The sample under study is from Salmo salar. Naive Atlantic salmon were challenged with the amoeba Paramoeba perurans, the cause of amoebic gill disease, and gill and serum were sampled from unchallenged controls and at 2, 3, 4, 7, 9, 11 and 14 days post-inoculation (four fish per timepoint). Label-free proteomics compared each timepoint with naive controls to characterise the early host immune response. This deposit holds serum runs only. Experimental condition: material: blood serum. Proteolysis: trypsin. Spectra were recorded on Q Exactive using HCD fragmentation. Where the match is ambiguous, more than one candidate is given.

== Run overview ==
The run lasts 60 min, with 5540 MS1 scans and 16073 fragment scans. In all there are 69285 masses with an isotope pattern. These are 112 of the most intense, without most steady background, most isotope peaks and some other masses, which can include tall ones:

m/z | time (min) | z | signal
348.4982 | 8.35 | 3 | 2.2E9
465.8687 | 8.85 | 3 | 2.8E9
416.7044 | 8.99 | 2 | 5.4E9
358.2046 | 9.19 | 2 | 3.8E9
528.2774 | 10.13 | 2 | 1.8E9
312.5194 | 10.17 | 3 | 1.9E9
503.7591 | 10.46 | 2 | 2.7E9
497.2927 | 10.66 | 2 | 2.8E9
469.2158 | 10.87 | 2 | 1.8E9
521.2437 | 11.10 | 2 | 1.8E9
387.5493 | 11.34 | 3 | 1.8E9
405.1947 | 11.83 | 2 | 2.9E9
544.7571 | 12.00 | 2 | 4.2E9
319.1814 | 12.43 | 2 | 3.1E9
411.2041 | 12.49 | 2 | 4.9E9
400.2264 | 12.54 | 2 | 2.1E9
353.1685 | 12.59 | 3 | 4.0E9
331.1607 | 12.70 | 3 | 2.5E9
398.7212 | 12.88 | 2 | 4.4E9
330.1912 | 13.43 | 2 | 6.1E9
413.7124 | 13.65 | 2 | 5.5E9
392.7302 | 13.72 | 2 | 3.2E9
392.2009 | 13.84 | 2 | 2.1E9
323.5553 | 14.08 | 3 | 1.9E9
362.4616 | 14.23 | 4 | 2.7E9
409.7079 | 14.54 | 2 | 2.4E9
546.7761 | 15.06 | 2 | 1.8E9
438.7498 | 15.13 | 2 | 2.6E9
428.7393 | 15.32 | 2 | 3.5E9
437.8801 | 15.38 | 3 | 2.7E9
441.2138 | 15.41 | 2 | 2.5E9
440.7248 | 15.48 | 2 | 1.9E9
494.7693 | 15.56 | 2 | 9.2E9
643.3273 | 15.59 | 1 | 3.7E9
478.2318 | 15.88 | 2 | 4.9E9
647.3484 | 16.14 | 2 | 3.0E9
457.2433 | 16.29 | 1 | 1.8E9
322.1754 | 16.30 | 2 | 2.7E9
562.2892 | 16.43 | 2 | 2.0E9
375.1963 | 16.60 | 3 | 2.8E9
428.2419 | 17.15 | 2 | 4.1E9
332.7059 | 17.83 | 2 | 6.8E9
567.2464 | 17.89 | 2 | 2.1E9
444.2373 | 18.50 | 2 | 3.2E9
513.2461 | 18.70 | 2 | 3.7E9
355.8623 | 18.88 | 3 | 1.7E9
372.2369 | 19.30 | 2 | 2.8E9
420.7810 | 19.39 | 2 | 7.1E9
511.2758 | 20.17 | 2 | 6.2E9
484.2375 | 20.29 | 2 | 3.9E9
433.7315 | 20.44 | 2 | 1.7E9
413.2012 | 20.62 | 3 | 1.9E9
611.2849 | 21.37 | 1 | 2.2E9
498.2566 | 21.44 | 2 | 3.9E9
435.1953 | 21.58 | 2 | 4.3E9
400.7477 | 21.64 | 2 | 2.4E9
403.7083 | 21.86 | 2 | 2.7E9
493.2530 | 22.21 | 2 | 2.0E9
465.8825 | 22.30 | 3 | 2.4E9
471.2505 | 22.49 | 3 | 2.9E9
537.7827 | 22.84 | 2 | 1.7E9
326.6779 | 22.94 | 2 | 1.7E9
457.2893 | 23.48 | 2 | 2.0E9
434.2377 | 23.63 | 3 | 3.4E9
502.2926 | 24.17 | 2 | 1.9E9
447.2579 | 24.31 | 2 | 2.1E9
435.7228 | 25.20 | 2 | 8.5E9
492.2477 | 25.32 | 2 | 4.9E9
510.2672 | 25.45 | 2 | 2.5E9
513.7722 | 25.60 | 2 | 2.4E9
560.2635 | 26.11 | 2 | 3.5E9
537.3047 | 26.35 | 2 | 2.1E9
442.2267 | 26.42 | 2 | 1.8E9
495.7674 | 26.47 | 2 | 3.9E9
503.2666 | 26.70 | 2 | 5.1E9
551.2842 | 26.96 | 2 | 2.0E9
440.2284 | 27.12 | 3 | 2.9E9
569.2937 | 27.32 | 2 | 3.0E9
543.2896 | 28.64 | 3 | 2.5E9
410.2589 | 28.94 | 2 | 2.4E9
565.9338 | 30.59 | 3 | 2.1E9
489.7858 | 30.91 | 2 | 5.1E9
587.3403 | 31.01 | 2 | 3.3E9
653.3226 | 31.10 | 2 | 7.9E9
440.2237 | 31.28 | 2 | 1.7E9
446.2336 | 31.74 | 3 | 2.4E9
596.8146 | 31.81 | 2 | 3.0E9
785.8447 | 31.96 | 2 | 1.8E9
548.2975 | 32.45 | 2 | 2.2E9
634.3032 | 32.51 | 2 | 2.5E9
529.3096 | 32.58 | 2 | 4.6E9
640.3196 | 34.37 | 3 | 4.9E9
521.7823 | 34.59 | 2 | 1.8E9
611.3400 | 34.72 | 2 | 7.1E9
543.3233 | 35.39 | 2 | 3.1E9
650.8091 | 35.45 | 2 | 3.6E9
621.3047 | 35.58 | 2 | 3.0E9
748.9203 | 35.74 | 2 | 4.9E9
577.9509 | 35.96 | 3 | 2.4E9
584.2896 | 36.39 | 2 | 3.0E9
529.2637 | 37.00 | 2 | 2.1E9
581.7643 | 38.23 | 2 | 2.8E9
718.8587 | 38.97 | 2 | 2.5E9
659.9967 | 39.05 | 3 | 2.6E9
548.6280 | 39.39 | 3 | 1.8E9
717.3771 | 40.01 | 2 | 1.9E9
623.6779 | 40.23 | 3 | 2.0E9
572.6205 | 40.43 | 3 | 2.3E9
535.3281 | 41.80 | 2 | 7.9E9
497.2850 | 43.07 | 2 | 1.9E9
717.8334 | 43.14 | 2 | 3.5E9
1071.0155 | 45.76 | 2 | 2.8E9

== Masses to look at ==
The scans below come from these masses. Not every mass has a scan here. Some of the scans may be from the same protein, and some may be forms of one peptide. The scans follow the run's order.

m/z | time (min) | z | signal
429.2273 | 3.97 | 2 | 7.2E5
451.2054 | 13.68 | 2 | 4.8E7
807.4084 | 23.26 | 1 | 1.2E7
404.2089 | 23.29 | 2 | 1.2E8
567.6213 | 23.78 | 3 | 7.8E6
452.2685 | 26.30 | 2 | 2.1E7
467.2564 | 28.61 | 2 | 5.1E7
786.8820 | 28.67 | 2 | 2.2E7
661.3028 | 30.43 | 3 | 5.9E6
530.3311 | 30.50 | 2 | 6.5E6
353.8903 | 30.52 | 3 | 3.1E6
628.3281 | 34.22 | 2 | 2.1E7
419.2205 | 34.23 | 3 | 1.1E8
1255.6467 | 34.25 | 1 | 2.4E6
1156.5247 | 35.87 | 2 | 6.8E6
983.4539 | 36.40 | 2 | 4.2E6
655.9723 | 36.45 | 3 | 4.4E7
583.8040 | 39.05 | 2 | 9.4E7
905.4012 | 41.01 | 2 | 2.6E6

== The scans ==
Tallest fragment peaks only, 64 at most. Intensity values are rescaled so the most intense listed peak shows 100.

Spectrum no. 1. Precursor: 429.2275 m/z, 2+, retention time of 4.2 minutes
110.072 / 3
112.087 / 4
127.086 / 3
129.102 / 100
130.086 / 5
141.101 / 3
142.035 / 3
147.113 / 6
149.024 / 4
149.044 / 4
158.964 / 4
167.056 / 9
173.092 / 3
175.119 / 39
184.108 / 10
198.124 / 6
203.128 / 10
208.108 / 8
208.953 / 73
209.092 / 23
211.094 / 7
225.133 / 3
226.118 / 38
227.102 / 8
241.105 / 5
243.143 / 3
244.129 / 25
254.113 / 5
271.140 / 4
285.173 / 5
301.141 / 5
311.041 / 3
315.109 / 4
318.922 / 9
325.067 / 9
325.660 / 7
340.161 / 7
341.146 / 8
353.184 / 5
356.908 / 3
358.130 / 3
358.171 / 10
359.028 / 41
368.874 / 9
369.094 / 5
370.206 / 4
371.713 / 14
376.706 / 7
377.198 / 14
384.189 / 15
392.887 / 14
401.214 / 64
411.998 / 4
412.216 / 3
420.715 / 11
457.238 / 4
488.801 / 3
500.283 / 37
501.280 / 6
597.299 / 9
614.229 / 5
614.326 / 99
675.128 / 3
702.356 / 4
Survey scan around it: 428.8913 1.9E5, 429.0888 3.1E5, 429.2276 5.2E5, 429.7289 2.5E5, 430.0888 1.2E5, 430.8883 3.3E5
Interpreted peaks:
175.119  y1
401.214  y3
500.283  y4
614.326  y5
371.713  y6^2
244.129  b2
358.171  b3
457.238  b4
384.189  y3-17
597.299  y5-17
226.118  b2-18
227.102  b2-17
340.161  b3-18
341.146  b3-17
420.715  precursor-17^2
243.143  int KN
112.087  R-17 immonium
Best hit: DKNVPER, 0.99
Source protein: Inter-alpha-trypsin inhibitor heavy chain H3 (LOC106582936, A0A1S3P3C3)

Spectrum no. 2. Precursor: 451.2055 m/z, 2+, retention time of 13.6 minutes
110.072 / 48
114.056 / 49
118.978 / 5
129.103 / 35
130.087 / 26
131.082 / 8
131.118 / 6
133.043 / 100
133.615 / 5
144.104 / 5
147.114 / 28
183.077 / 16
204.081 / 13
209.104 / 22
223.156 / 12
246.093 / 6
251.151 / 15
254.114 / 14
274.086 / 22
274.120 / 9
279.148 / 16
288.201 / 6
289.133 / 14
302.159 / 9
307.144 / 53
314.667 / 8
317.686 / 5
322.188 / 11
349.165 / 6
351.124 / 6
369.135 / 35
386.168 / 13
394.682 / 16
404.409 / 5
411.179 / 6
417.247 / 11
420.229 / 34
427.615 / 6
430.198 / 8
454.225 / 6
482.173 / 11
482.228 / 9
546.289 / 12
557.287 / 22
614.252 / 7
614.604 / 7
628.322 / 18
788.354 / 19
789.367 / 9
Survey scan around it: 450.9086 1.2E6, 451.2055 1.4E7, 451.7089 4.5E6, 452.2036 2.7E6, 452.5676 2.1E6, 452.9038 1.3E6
Interpreted peaks:
147.114  y1
307.144  y2
420.229  y3
557.287  y4
279.148  y4^2
628.322  y5
314.667  y5^2
788.354  y6
394.682  y6^2
114.056  b1
274.086  b2
129.103  y1-18
130.087  y1-17
386.168  y6-17^2
289.133  b5-18^2
246.093  a2
209.104  int AH
223.156  int HL-28
251.151  int HL
274.120  int LC(+57.02)
322.188  int AHL
369.135  int C(+57.02)AH
411.179  int HLC(+57.02)
110.072  H immonium
133.043  C(cam) immonium
Best hit: (+42.01)-AC(+57.02)AHLC(+57.02)K, 0.99
Source protein: Parvalbumin beta 1 (Q91482)

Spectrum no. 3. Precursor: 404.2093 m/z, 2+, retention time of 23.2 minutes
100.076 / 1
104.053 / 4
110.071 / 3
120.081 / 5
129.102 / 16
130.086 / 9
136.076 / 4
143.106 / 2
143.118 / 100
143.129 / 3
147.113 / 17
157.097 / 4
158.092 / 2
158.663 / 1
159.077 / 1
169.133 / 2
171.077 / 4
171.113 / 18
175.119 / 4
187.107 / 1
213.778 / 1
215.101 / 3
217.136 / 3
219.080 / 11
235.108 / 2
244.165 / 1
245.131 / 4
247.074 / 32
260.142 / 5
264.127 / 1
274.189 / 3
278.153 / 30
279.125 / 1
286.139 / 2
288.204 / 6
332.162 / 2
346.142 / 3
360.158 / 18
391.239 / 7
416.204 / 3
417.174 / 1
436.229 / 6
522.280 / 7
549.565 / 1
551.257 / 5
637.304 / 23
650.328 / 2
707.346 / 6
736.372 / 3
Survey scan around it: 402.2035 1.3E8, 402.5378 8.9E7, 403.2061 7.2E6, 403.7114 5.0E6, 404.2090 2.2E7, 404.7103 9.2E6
Interpreted peaks:
147.113  y1
278.153  y2
391.239  y3
522.280  y4
637.304  y5
736.372  y6
171.113  b2
286.139  b3
129.102  y1-18
130.086  y1-17
260.142  y2-18
143.118  a2
187.107  int VD-28
215.101  int VD
217.136  int MI-28
219.080  int DM-28
245.131  int MI
247.074  int DM
346.142  int VDM
360.158  int DMI
104.053  M immonium
Best hit: AVDMIMK, 0.98
Source protein: Inter-alpha-trypsin inhibitor heavy chain H3 (LOC106582936, A0A1S3P3C3)

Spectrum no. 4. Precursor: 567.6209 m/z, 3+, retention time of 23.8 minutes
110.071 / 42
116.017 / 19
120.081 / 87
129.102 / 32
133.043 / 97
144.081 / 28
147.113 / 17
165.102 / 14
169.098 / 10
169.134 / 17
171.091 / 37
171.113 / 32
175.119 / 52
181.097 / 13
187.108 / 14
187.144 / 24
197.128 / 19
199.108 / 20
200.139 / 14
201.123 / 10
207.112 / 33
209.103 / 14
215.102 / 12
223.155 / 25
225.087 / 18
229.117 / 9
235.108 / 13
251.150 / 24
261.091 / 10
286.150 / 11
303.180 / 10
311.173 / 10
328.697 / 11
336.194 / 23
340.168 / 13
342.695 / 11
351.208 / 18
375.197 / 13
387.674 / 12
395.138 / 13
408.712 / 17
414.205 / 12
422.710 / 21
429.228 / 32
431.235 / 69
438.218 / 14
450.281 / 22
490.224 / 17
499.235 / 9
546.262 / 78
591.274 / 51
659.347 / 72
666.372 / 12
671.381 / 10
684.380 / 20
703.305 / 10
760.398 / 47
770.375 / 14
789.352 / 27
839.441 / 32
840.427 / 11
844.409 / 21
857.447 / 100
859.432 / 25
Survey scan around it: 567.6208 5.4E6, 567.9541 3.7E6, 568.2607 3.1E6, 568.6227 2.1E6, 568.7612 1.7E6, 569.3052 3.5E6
Interpreted peaks:
175.119  y1
303.180  y2
431.235  y3
546.262  y4
659.347  y5
760.398  y6
857.447  y7
429.228  y7^2
200.139  b2
450.281  b4
684.380  b6
342.695  b6^2
844.409  b7
422.710  b7^2
286.150  y2-17
414.205  y3-17
839.441  y7-18
840.427  y7-17
666.372  b6-18
171.113  int PT-28
181.097  int PT-18
199.108  int PT
201.123  int IS
207.112  int SF-28
209.103  int AH
223.155  int HI-28
229.117  int LD
235.108  int SF
251.150  int HI
395.138  int SFC(+57.02)
110.071  H immonium
120.081  F immonium
133.043  C(cam) immonium
Best hit: KAHISFC(+57.02)PTLDQQR, 0.99
Source protein: Inter-alpha-trypsin inhibitor heavy chain H3 (LOC106582936, A0A1S3P3C3)

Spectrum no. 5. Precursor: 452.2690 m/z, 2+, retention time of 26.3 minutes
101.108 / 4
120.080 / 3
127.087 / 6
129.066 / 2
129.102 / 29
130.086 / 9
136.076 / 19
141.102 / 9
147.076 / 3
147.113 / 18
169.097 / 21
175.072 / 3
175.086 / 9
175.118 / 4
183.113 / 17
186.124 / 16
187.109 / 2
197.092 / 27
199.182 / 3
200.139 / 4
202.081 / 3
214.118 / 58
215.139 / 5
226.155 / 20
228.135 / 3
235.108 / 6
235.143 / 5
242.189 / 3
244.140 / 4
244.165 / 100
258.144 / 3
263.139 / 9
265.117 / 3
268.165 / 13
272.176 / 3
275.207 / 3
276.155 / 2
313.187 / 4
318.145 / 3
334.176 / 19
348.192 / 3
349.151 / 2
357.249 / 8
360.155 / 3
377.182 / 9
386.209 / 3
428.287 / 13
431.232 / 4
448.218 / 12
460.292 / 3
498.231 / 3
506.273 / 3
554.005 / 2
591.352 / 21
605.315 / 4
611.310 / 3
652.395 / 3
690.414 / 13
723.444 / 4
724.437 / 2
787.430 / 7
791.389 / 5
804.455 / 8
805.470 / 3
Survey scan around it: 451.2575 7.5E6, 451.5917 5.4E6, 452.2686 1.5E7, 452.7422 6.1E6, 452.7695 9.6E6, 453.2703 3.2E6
Interpreted peaks:
147.113  y1
244.165  y2
357.249  y3
428.287  y4
591.352  y5
690.414  y6
804.455  y7
214.118  b2
313.187  b3
129.102  y1-18
130.086  y1-17
226.155  y2-18
787.430  y7-17
197.092  b2-17
186.124  a2
235.108  int YA
235.143  int VY-28
263.139  int VY
334.176  int VYA
348.192  int YAL
377.182  int NVY
448.218  int NVYA
101.108  K immonium
136.076  Y immonium
Best hit: VNVYALPK, 0.99
Source protein: Vascular cell adhesion protein 1 isoform X1 (LOC106598299, A0A1S3QXK6)

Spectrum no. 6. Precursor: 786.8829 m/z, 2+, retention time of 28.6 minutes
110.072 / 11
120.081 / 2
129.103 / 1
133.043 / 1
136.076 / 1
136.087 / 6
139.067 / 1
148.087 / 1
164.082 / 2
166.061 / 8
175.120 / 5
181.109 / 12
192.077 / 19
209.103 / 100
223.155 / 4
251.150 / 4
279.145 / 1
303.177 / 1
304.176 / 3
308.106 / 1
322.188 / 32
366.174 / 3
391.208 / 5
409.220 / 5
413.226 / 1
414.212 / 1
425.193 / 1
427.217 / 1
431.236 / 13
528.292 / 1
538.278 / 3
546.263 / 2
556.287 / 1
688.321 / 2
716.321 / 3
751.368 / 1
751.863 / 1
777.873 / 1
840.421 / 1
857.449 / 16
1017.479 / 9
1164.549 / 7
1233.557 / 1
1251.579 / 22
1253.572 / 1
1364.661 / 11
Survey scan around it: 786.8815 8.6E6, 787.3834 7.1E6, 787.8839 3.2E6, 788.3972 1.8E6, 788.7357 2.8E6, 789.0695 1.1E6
Compared with scan 4, this peptide measures about 128.09 Da lighter. The peaks in common include scan 4's y1, y2, y3, y4 and y7. Moved by the same mass: scan 4's b4 to 322.188 (b3 here), b6 to 556.287 (b5 here), b7 to 716.321 (b6 here).
Interpreted peaks:
175.120  y1
303.177  y2
431.236  y3
546.263  y4
857.449  y7
1017.479  y8
1164.549  y9
1251.579  y10
1364.661  y11
751.368  y12^2
209.103  b2
322.188  b3
409.220  b4
556.287  b5
716.321  b6
413.226  y3-18
414.212  y3-17
840.421  y7-17
304.176  b3-18
391.208  b4-18
538.278  b5-18
1253.572  b11-17
181.109  a2
528.292  a5
688.321  a6
777.873  precursor-18^2
223.155  int HI-28
251.150  int HI
308.106  int FC(+57.02)
427.217  int PTLD
110.072  H immonium
120.081  F immonium
133.043  C(cam) immonium
751.863  y12^2 M+1
Best hit: AHISFC(+57.02)PTLDQQR, 0.99
Source protein: Inter-alpha-trypsin inhibitor heavy chain H3 (LOC106582936, A0A1S3P3C3)

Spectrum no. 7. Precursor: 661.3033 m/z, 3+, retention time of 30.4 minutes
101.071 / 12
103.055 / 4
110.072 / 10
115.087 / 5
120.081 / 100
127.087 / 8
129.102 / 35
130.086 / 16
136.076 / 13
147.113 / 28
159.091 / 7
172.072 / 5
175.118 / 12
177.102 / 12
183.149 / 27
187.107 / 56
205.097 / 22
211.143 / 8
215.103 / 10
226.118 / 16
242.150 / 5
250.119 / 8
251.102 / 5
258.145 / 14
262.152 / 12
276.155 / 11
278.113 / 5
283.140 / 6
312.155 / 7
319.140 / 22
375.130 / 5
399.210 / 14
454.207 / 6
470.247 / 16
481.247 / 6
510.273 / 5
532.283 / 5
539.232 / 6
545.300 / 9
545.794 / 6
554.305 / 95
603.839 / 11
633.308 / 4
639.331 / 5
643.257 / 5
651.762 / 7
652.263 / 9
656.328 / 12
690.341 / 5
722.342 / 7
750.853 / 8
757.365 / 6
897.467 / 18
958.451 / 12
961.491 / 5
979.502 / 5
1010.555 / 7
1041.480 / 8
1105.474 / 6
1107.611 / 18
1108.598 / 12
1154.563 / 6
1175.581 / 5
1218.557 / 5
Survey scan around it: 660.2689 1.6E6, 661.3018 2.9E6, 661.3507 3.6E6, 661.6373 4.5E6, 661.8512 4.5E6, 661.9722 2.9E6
Interpreted peaks:
175.118  y1
262.152  y2
399.210  y3
470.247  y4
656.328  y5
757.365  y6
958.451  y8
1105.474  y9
1218.557  y10
722.342  y12^2
750.853  y13^2
205.097  b2
319.140  b3
539.232  b5
1041.480  y9-64
1154.563  y10-64
690.341  y12-64^2
177.102  a2
283.140  int GPQ
101.071  Q immonium
110.072  H immonium
120.081  F immonium
136.076  Y immonium
159.091  W immonium
Best hit: FGNYGPQLM(+15.99)SNTWAHSR, 0.99
Source protein: Inter-alpha-trypsin inhibitor heavy chain H3 (LOC106582936, A0A1S3P3C3)

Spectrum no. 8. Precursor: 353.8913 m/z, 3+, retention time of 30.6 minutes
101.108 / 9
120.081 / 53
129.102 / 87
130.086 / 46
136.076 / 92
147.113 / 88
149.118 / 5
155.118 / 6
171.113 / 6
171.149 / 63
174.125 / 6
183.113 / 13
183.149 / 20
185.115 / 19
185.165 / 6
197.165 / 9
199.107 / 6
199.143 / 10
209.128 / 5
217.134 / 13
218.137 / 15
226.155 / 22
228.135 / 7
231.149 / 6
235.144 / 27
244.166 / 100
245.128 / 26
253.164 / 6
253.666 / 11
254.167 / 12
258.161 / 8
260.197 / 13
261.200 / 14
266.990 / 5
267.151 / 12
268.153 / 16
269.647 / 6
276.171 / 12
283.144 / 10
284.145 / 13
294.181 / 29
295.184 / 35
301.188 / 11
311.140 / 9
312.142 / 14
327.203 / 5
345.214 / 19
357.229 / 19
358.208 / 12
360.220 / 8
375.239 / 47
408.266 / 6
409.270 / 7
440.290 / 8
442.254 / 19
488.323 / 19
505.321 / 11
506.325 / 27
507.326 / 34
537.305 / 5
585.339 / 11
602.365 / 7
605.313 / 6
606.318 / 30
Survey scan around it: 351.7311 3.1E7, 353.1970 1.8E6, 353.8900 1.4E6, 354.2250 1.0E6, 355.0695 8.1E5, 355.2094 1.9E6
Interpreted peaks:
147.113  y1
244.166  y2
345.214  y3
276.171  b2
375.239  b3
488.323  b4
602.365  b5
129.102  y1-18
130.086  y1-17
226.155  y2-18
327.203  y3-18
440.290  y4-18
258.161  b2-18
357.229  b3-18
585.339  b5-17
101.108  a1
120.081  F immonium
Best hit: KFVLNLTPK, 0.99
Source protein: Vascular cell adhesion protein 1 isoform X1 (LOC106598299, A0A1S3QXK6)

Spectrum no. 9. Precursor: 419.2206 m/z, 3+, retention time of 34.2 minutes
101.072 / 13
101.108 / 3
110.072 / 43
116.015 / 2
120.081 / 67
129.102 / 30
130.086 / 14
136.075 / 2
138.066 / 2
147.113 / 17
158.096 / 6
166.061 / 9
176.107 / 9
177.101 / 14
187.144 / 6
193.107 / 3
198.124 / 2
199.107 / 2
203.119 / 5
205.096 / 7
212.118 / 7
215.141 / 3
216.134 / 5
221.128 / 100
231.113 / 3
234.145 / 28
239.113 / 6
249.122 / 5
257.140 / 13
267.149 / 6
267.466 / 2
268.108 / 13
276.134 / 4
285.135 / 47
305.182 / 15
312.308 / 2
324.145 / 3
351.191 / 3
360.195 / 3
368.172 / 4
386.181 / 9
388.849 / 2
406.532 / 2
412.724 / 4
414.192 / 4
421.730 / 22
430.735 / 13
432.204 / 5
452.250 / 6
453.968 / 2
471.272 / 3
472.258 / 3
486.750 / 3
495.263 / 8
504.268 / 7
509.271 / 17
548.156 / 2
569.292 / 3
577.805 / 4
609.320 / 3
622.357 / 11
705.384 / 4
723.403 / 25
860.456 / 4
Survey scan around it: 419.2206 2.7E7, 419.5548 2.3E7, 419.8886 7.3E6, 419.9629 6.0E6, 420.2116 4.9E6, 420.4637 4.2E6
Interpreted peaks:
147.113  y1
234.145  y2
305.182  y3
452.250  y4
509.271  y5
622.357  y6
723.403  y7
860.456  y8
430.735  y8^2
504.268  y9^2
577.805  y10^2
249.122  b2
129.102  y1-18
130.086  y1-17
216.134  y2-18
421.730  y8-18^2
495.263  y9-18^2
569.292  y10-17^2
231.113  b2-18
221.128  a2
177.101  int GF-28
205.096  int GF
239.113  int HT
257.140  int FH-28
276.134  int GFA
285.135  int FH
368.172  int FHT-18
386.181  int FHT
432.204  int FFH
101.108  K immonium
110.072  H immonium
120.081  F immonium
Best hit: TFFHTIGFASK, 0.99
Source protein: Parvalbumin beta 1 (Q91482)

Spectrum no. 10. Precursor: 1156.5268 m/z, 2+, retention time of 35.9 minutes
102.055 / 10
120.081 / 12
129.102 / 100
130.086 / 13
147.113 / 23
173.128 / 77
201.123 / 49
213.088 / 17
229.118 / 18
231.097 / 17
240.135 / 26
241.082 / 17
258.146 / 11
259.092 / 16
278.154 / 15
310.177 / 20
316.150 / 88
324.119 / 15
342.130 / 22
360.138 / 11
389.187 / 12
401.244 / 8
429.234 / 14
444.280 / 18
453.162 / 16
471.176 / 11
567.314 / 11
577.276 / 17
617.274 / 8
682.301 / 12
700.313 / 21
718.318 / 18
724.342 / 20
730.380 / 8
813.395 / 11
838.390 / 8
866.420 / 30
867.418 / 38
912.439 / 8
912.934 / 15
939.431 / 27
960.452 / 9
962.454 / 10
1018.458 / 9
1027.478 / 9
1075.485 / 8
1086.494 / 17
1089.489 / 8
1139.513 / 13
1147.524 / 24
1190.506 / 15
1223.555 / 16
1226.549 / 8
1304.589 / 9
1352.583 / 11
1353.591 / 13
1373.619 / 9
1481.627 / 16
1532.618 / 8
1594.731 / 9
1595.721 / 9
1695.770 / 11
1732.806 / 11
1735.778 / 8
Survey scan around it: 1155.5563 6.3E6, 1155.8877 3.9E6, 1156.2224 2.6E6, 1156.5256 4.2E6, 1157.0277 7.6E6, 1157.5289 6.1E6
Interpreted peaks: -
Best hit: none found

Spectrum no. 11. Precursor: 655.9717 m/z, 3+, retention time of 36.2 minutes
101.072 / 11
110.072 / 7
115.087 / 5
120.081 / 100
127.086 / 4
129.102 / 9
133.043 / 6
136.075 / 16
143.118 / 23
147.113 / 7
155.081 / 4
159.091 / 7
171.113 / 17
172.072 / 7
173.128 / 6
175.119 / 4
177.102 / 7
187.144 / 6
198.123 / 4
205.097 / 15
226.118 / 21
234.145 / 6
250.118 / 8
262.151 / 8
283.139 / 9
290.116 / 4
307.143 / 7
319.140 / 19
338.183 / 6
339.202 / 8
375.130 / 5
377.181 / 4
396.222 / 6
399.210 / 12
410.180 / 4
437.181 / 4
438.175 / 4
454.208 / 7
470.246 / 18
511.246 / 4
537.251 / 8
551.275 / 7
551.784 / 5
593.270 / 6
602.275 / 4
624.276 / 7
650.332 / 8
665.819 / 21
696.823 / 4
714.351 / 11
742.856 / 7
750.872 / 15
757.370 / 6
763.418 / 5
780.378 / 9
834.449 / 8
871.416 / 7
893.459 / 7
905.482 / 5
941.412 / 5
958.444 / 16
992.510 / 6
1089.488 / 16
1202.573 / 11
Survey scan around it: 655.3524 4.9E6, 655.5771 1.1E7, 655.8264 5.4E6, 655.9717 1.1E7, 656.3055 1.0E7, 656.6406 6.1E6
Against scan 7, this peptide measures about 15.99 Da lighter. Recurring here: that scan's b2, b3, y1, y2, y3, y4, y6 and y8. Shifted by that mass, divided by the ion's charge: scan 7's y9 to 1089.488, y10 to 1202.573, y12^2 to 714.351, y13^2 to 742.856.
Interpreted peaks:
175.119  y1
262.151  y2
399.210  y3
470.246  y4
757.370  y6
871.416  y7
958.444  y8
1089.488  y9
1202.573  y10
665.819  y11^2
714.351  y12^2
742.856  y13^2
205.097  b2
319.140  b3
177.102  a2
127.086  int GP-28
155.081  int GP
172.072  int GN
198.123  int PQ-28
226.118  int PQ
283.139  int GPQ
339.202  int PQL
396.222  int GPQL
101.072  Q immonium
110.072  H immonium
120.081  F immonium
136.075  Y immonium
159.091  W immonium
Best hit: FGNYGPQLMSNTWAHSR, 0.99
Source protein: Inter-alpha-trypsin inhibitor heavy chain H3 (LOC106582936, A0A1S3P3C3)

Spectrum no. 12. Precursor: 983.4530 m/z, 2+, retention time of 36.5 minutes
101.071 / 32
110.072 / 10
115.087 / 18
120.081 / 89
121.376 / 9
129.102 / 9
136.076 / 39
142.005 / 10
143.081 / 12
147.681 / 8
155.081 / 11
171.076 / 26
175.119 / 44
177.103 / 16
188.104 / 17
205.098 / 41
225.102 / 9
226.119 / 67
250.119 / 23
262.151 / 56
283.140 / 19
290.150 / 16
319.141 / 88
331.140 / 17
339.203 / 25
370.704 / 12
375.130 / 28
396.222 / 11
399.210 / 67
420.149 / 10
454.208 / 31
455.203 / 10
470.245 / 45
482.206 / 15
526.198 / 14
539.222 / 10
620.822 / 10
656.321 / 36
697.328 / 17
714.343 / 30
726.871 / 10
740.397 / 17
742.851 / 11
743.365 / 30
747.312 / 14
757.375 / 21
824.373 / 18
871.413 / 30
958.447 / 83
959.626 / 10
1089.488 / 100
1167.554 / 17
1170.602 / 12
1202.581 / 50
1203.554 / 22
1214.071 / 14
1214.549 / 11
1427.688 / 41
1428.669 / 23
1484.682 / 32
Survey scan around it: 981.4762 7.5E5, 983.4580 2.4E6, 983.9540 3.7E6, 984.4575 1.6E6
Same neutral mass as scan 11, in a different charge state and at about the same time. Shared peaks include scan 11's y4, y6, y7, y8, y9, y10, y12^2 and y13^2.
Interpreted peaks:
175.119  y1
262.151  y2
399.210  y3
470.245  y4
656.321  y5
757.375  y6
871.413  y7
958.447  y8
1089.488  y9
1202.581  y10
1427.688  y12
714.343  y12^2
1484.682  y13
742.851  y13^2
824.373  y14^2
205.098  b2
319.141  b3
482.206  b4
539.222  b5
747.312  b7-17
177.103  a2
454.208  a4
155.081  int GP
226.119  int PQ
283.140  int GPQ
339.203  int PQL
396.222  int GPQL
101.071  Q immonium
110.072  H immonium
120.081  F immonium
136.076  Y immonium
Best hit: FGNYGPQLMSNTWAHSR, 0.99
Source protein: Inter-alpha-trypsin inhibitor heavy chain H3 (LOC106582936, A0A1S3P3C3)

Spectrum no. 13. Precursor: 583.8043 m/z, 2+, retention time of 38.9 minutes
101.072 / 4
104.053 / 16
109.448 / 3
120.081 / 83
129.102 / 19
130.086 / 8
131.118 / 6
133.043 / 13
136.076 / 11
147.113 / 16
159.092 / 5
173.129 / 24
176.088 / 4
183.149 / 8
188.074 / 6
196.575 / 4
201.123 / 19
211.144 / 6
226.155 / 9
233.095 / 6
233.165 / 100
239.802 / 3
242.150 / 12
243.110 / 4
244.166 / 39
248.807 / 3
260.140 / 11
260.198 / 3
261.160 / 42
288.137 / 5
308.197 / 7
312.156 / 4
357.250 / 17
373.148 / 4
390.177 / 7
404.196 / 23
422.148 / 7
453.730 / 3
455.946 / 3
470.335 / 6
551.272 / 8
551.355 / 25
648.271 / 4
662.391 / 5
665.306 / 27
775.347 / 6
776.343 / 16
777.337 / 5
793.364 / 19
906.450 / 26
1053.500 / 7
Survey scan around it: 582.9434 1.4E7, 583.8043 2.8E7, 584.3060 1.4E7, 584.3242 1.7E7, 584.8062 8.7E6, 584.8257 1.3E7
Interpreted peaks:
147.113  y1
244.166  y2
404.196  y3
551.272  y4
665.306  y5
793.364  y6
906.450  y7
453.730  y7^2
261.160  b2
129.102  y1-18
130.086  y1-17
226.155  y2-18
776.343  y6-17
233.165  a2
242.150  int LQ
243.110  int QN
390.177  int QNF
422.148  int NFC(+57.02)
101.072  Q immonium
120.081  F immonium
133.043  C(cam) immonium
Best hit: LFLQNFC(+57.02)PK, 0.99
Source protein: Parvalbumin beta 1 (Q91482)

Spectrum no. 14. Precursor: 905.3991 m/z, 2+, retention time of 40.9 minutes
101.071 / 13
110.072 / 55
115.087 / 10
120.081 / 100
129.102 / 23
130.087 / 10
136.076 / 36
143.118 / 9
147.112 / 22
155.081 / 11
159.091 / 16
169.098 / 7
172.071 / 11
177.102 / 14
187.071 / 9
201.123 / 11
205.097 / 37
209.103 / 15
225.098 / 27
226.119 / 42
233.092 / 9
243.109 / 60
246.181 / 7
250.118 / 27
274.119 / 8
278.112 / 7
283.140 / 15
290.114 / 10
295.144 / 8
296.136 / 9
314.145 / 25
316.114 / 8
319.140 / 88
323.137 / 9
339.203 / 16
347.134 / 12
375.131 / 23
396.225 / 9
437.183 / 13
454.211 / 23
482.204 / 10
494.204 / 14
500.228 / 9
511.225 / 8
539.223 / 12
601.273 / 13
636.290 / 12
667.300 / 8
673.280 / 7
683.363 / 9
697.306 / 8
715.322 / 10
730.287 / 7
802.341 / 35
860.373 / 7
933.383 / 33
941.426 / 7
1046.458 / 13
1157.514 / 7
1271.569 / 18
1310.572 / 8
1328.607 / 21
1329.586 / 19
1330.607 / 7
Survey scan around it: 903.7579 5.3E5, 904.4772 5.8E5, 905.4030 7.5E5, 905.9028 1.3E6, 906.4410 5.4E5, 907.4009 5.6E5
Compared with scan 12, this peptide measures about 156.11 Da lighter. The peaks in common include that scan's b2, b3, b4 and b5. Moved by the same mass: that scan's y3 to 243.109 (y2 here), y4 to 314.145 (y3 here), y6 to 601.273 (y5 here), y7 to 715.322 (y6 here), y8 to 802.341 (y7 here).
Interpreted peaks:
243.109  y2
314.145  y3
500.228  y4
601.273  y5
715.322  y6
802.341  y7
933.383  y8
1046.458  y9
1271.569  y11
1328.607  y12
205.097  b2
319.140  b3
482.204  b4
539.223  b5
636.290  b6
1310.572  b12
225.098  y2-18
296.136  y3-18
697.306  y6-18
1157.514  y10-17
177.102  a2
454.211  a4
155.081  int GP
172.071  int GN
209.103  int AH
226.119  int PQ
250.118  int NY-28
278.112  int NY
283.140  int GPQ
339.203  int PQL
396.225  int GPQL
101.071  Q immonium
110.072  H immonium
120.081  F immonium
136.076  Y immonium
159.091  W immonium
Best hit: FGNYGPQLMSNTWAHS, 0.99
Source protein: Inter-alpha-trypsin inhibitor heavy chain H3 (LOC106582936, A0A1S3P3C3)

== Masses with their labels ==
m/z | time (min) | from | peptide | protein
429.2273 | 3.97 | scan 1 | DKNVPER | Inter-alpha-trypsin inhibitor heavy chain H3 (A0A1S3P3C3)
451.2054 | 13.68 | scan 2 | (+42.01)-AC(+57.02)AHLC(+57.02)K | Parvalbumin beta 1 (Q91482)
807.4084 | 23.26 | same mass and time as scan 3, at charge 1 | AVDMIMK | Inter-alpha-trypsin inhibitor heavy chain H3 (A0A1S3P3C3)
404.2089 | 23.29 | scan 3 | AVDMIMK | Inter-alpha-trypsin inhibitor heavy chain H3 (A0A1S3P3C3)
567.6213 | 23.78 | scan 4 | KAHISFC(+57.02)PTLDQQR | Inter-alpha-trypsin inhibitor heavy chain H3 (A0A1S3P3C3)
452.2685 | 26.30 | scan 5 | VNVYALPK | Vascular cell adhesion protein 1 isoform X1 (A0A1S3QXK6)
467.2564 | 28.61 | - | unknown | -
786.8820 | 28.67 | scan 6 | AHISFC(+57.02)PTLDQQR | Inter-alpha-trypsin inhibitor heavy chain H3 (A0A1S3P3C3)
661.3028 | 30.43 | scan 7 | FGNYGPQLM(+15.99)SNTWAHSR | Inter-alpha-trypsin inhibitor heavy chain H3 (A0A1S3P3C3)
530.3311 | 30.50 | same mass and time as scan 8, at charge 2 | KFVLNLTPK | Vascular cell adhesion protein 1 isoform X1 (A0A1S3QXK6)
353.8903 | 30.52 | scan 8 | KFVLNLTPK | Vascular cell adhesion protein 1 isoform X1 (A0A1S3QXK6)
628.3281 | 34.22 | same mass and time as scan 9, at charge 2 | TFFHTIGFASK | Parvalbumin beta 1 (Q91482)
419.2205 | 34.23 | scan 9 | TFFHTIGFASK | Parvalbumin beta 1 (Q91482)
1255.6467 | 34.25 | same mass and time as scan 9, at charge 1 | TFFHTIGFASK | Parvalbumin beta 1 (Q91482)
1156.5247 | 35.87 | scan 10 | unknown | -
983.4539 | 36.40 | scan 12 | FGNYGPQLMSNTWAHSR | Inter-alpha-trypsin inhibitor heavy chain H3 (A0A1S3P3C3)
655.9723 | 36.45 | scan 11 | FGNYGPQLMSNTWAHSR | Inter-alpha-trypsin inhibitor heavy chain H3 (A0A1S3P3C3)
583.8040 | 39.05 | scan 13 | LFLQNFC(+57.02)PK | Parvalbumin beta 1 (Q91482)
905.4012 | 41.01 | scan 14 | FGNYGPQLMSNTWAHS | Inter-alpha-trypsin inhibitor heavy chain H3 (A0A1S3P3C3)

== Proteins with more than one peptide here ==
- Scans 1, 3, 4, 6, 7, 11, 12 and 14: 6 peptides of Inter-alpha-trypsin inhibitor heavy chain H3 (LOC106582936, A0A1S3P3C3). These scans cover residues 230-243, 389-395, 399-405 and 652-668 of its 920 residues.
- Scans 2, 9 and 13: 3 peptides of Parvalbumin beta 1 (Q91482). These scans cover residues 2-8, 29-39 and 66-74 of its 109 residues.
- Scans 5 and 8: 2 peptides of Vascular cell adhesion protein 1 isoform X1 (LOC106598299, A0A1S3QXK6). These scans cover residues 49-57 and 137-144 of its 646 residues.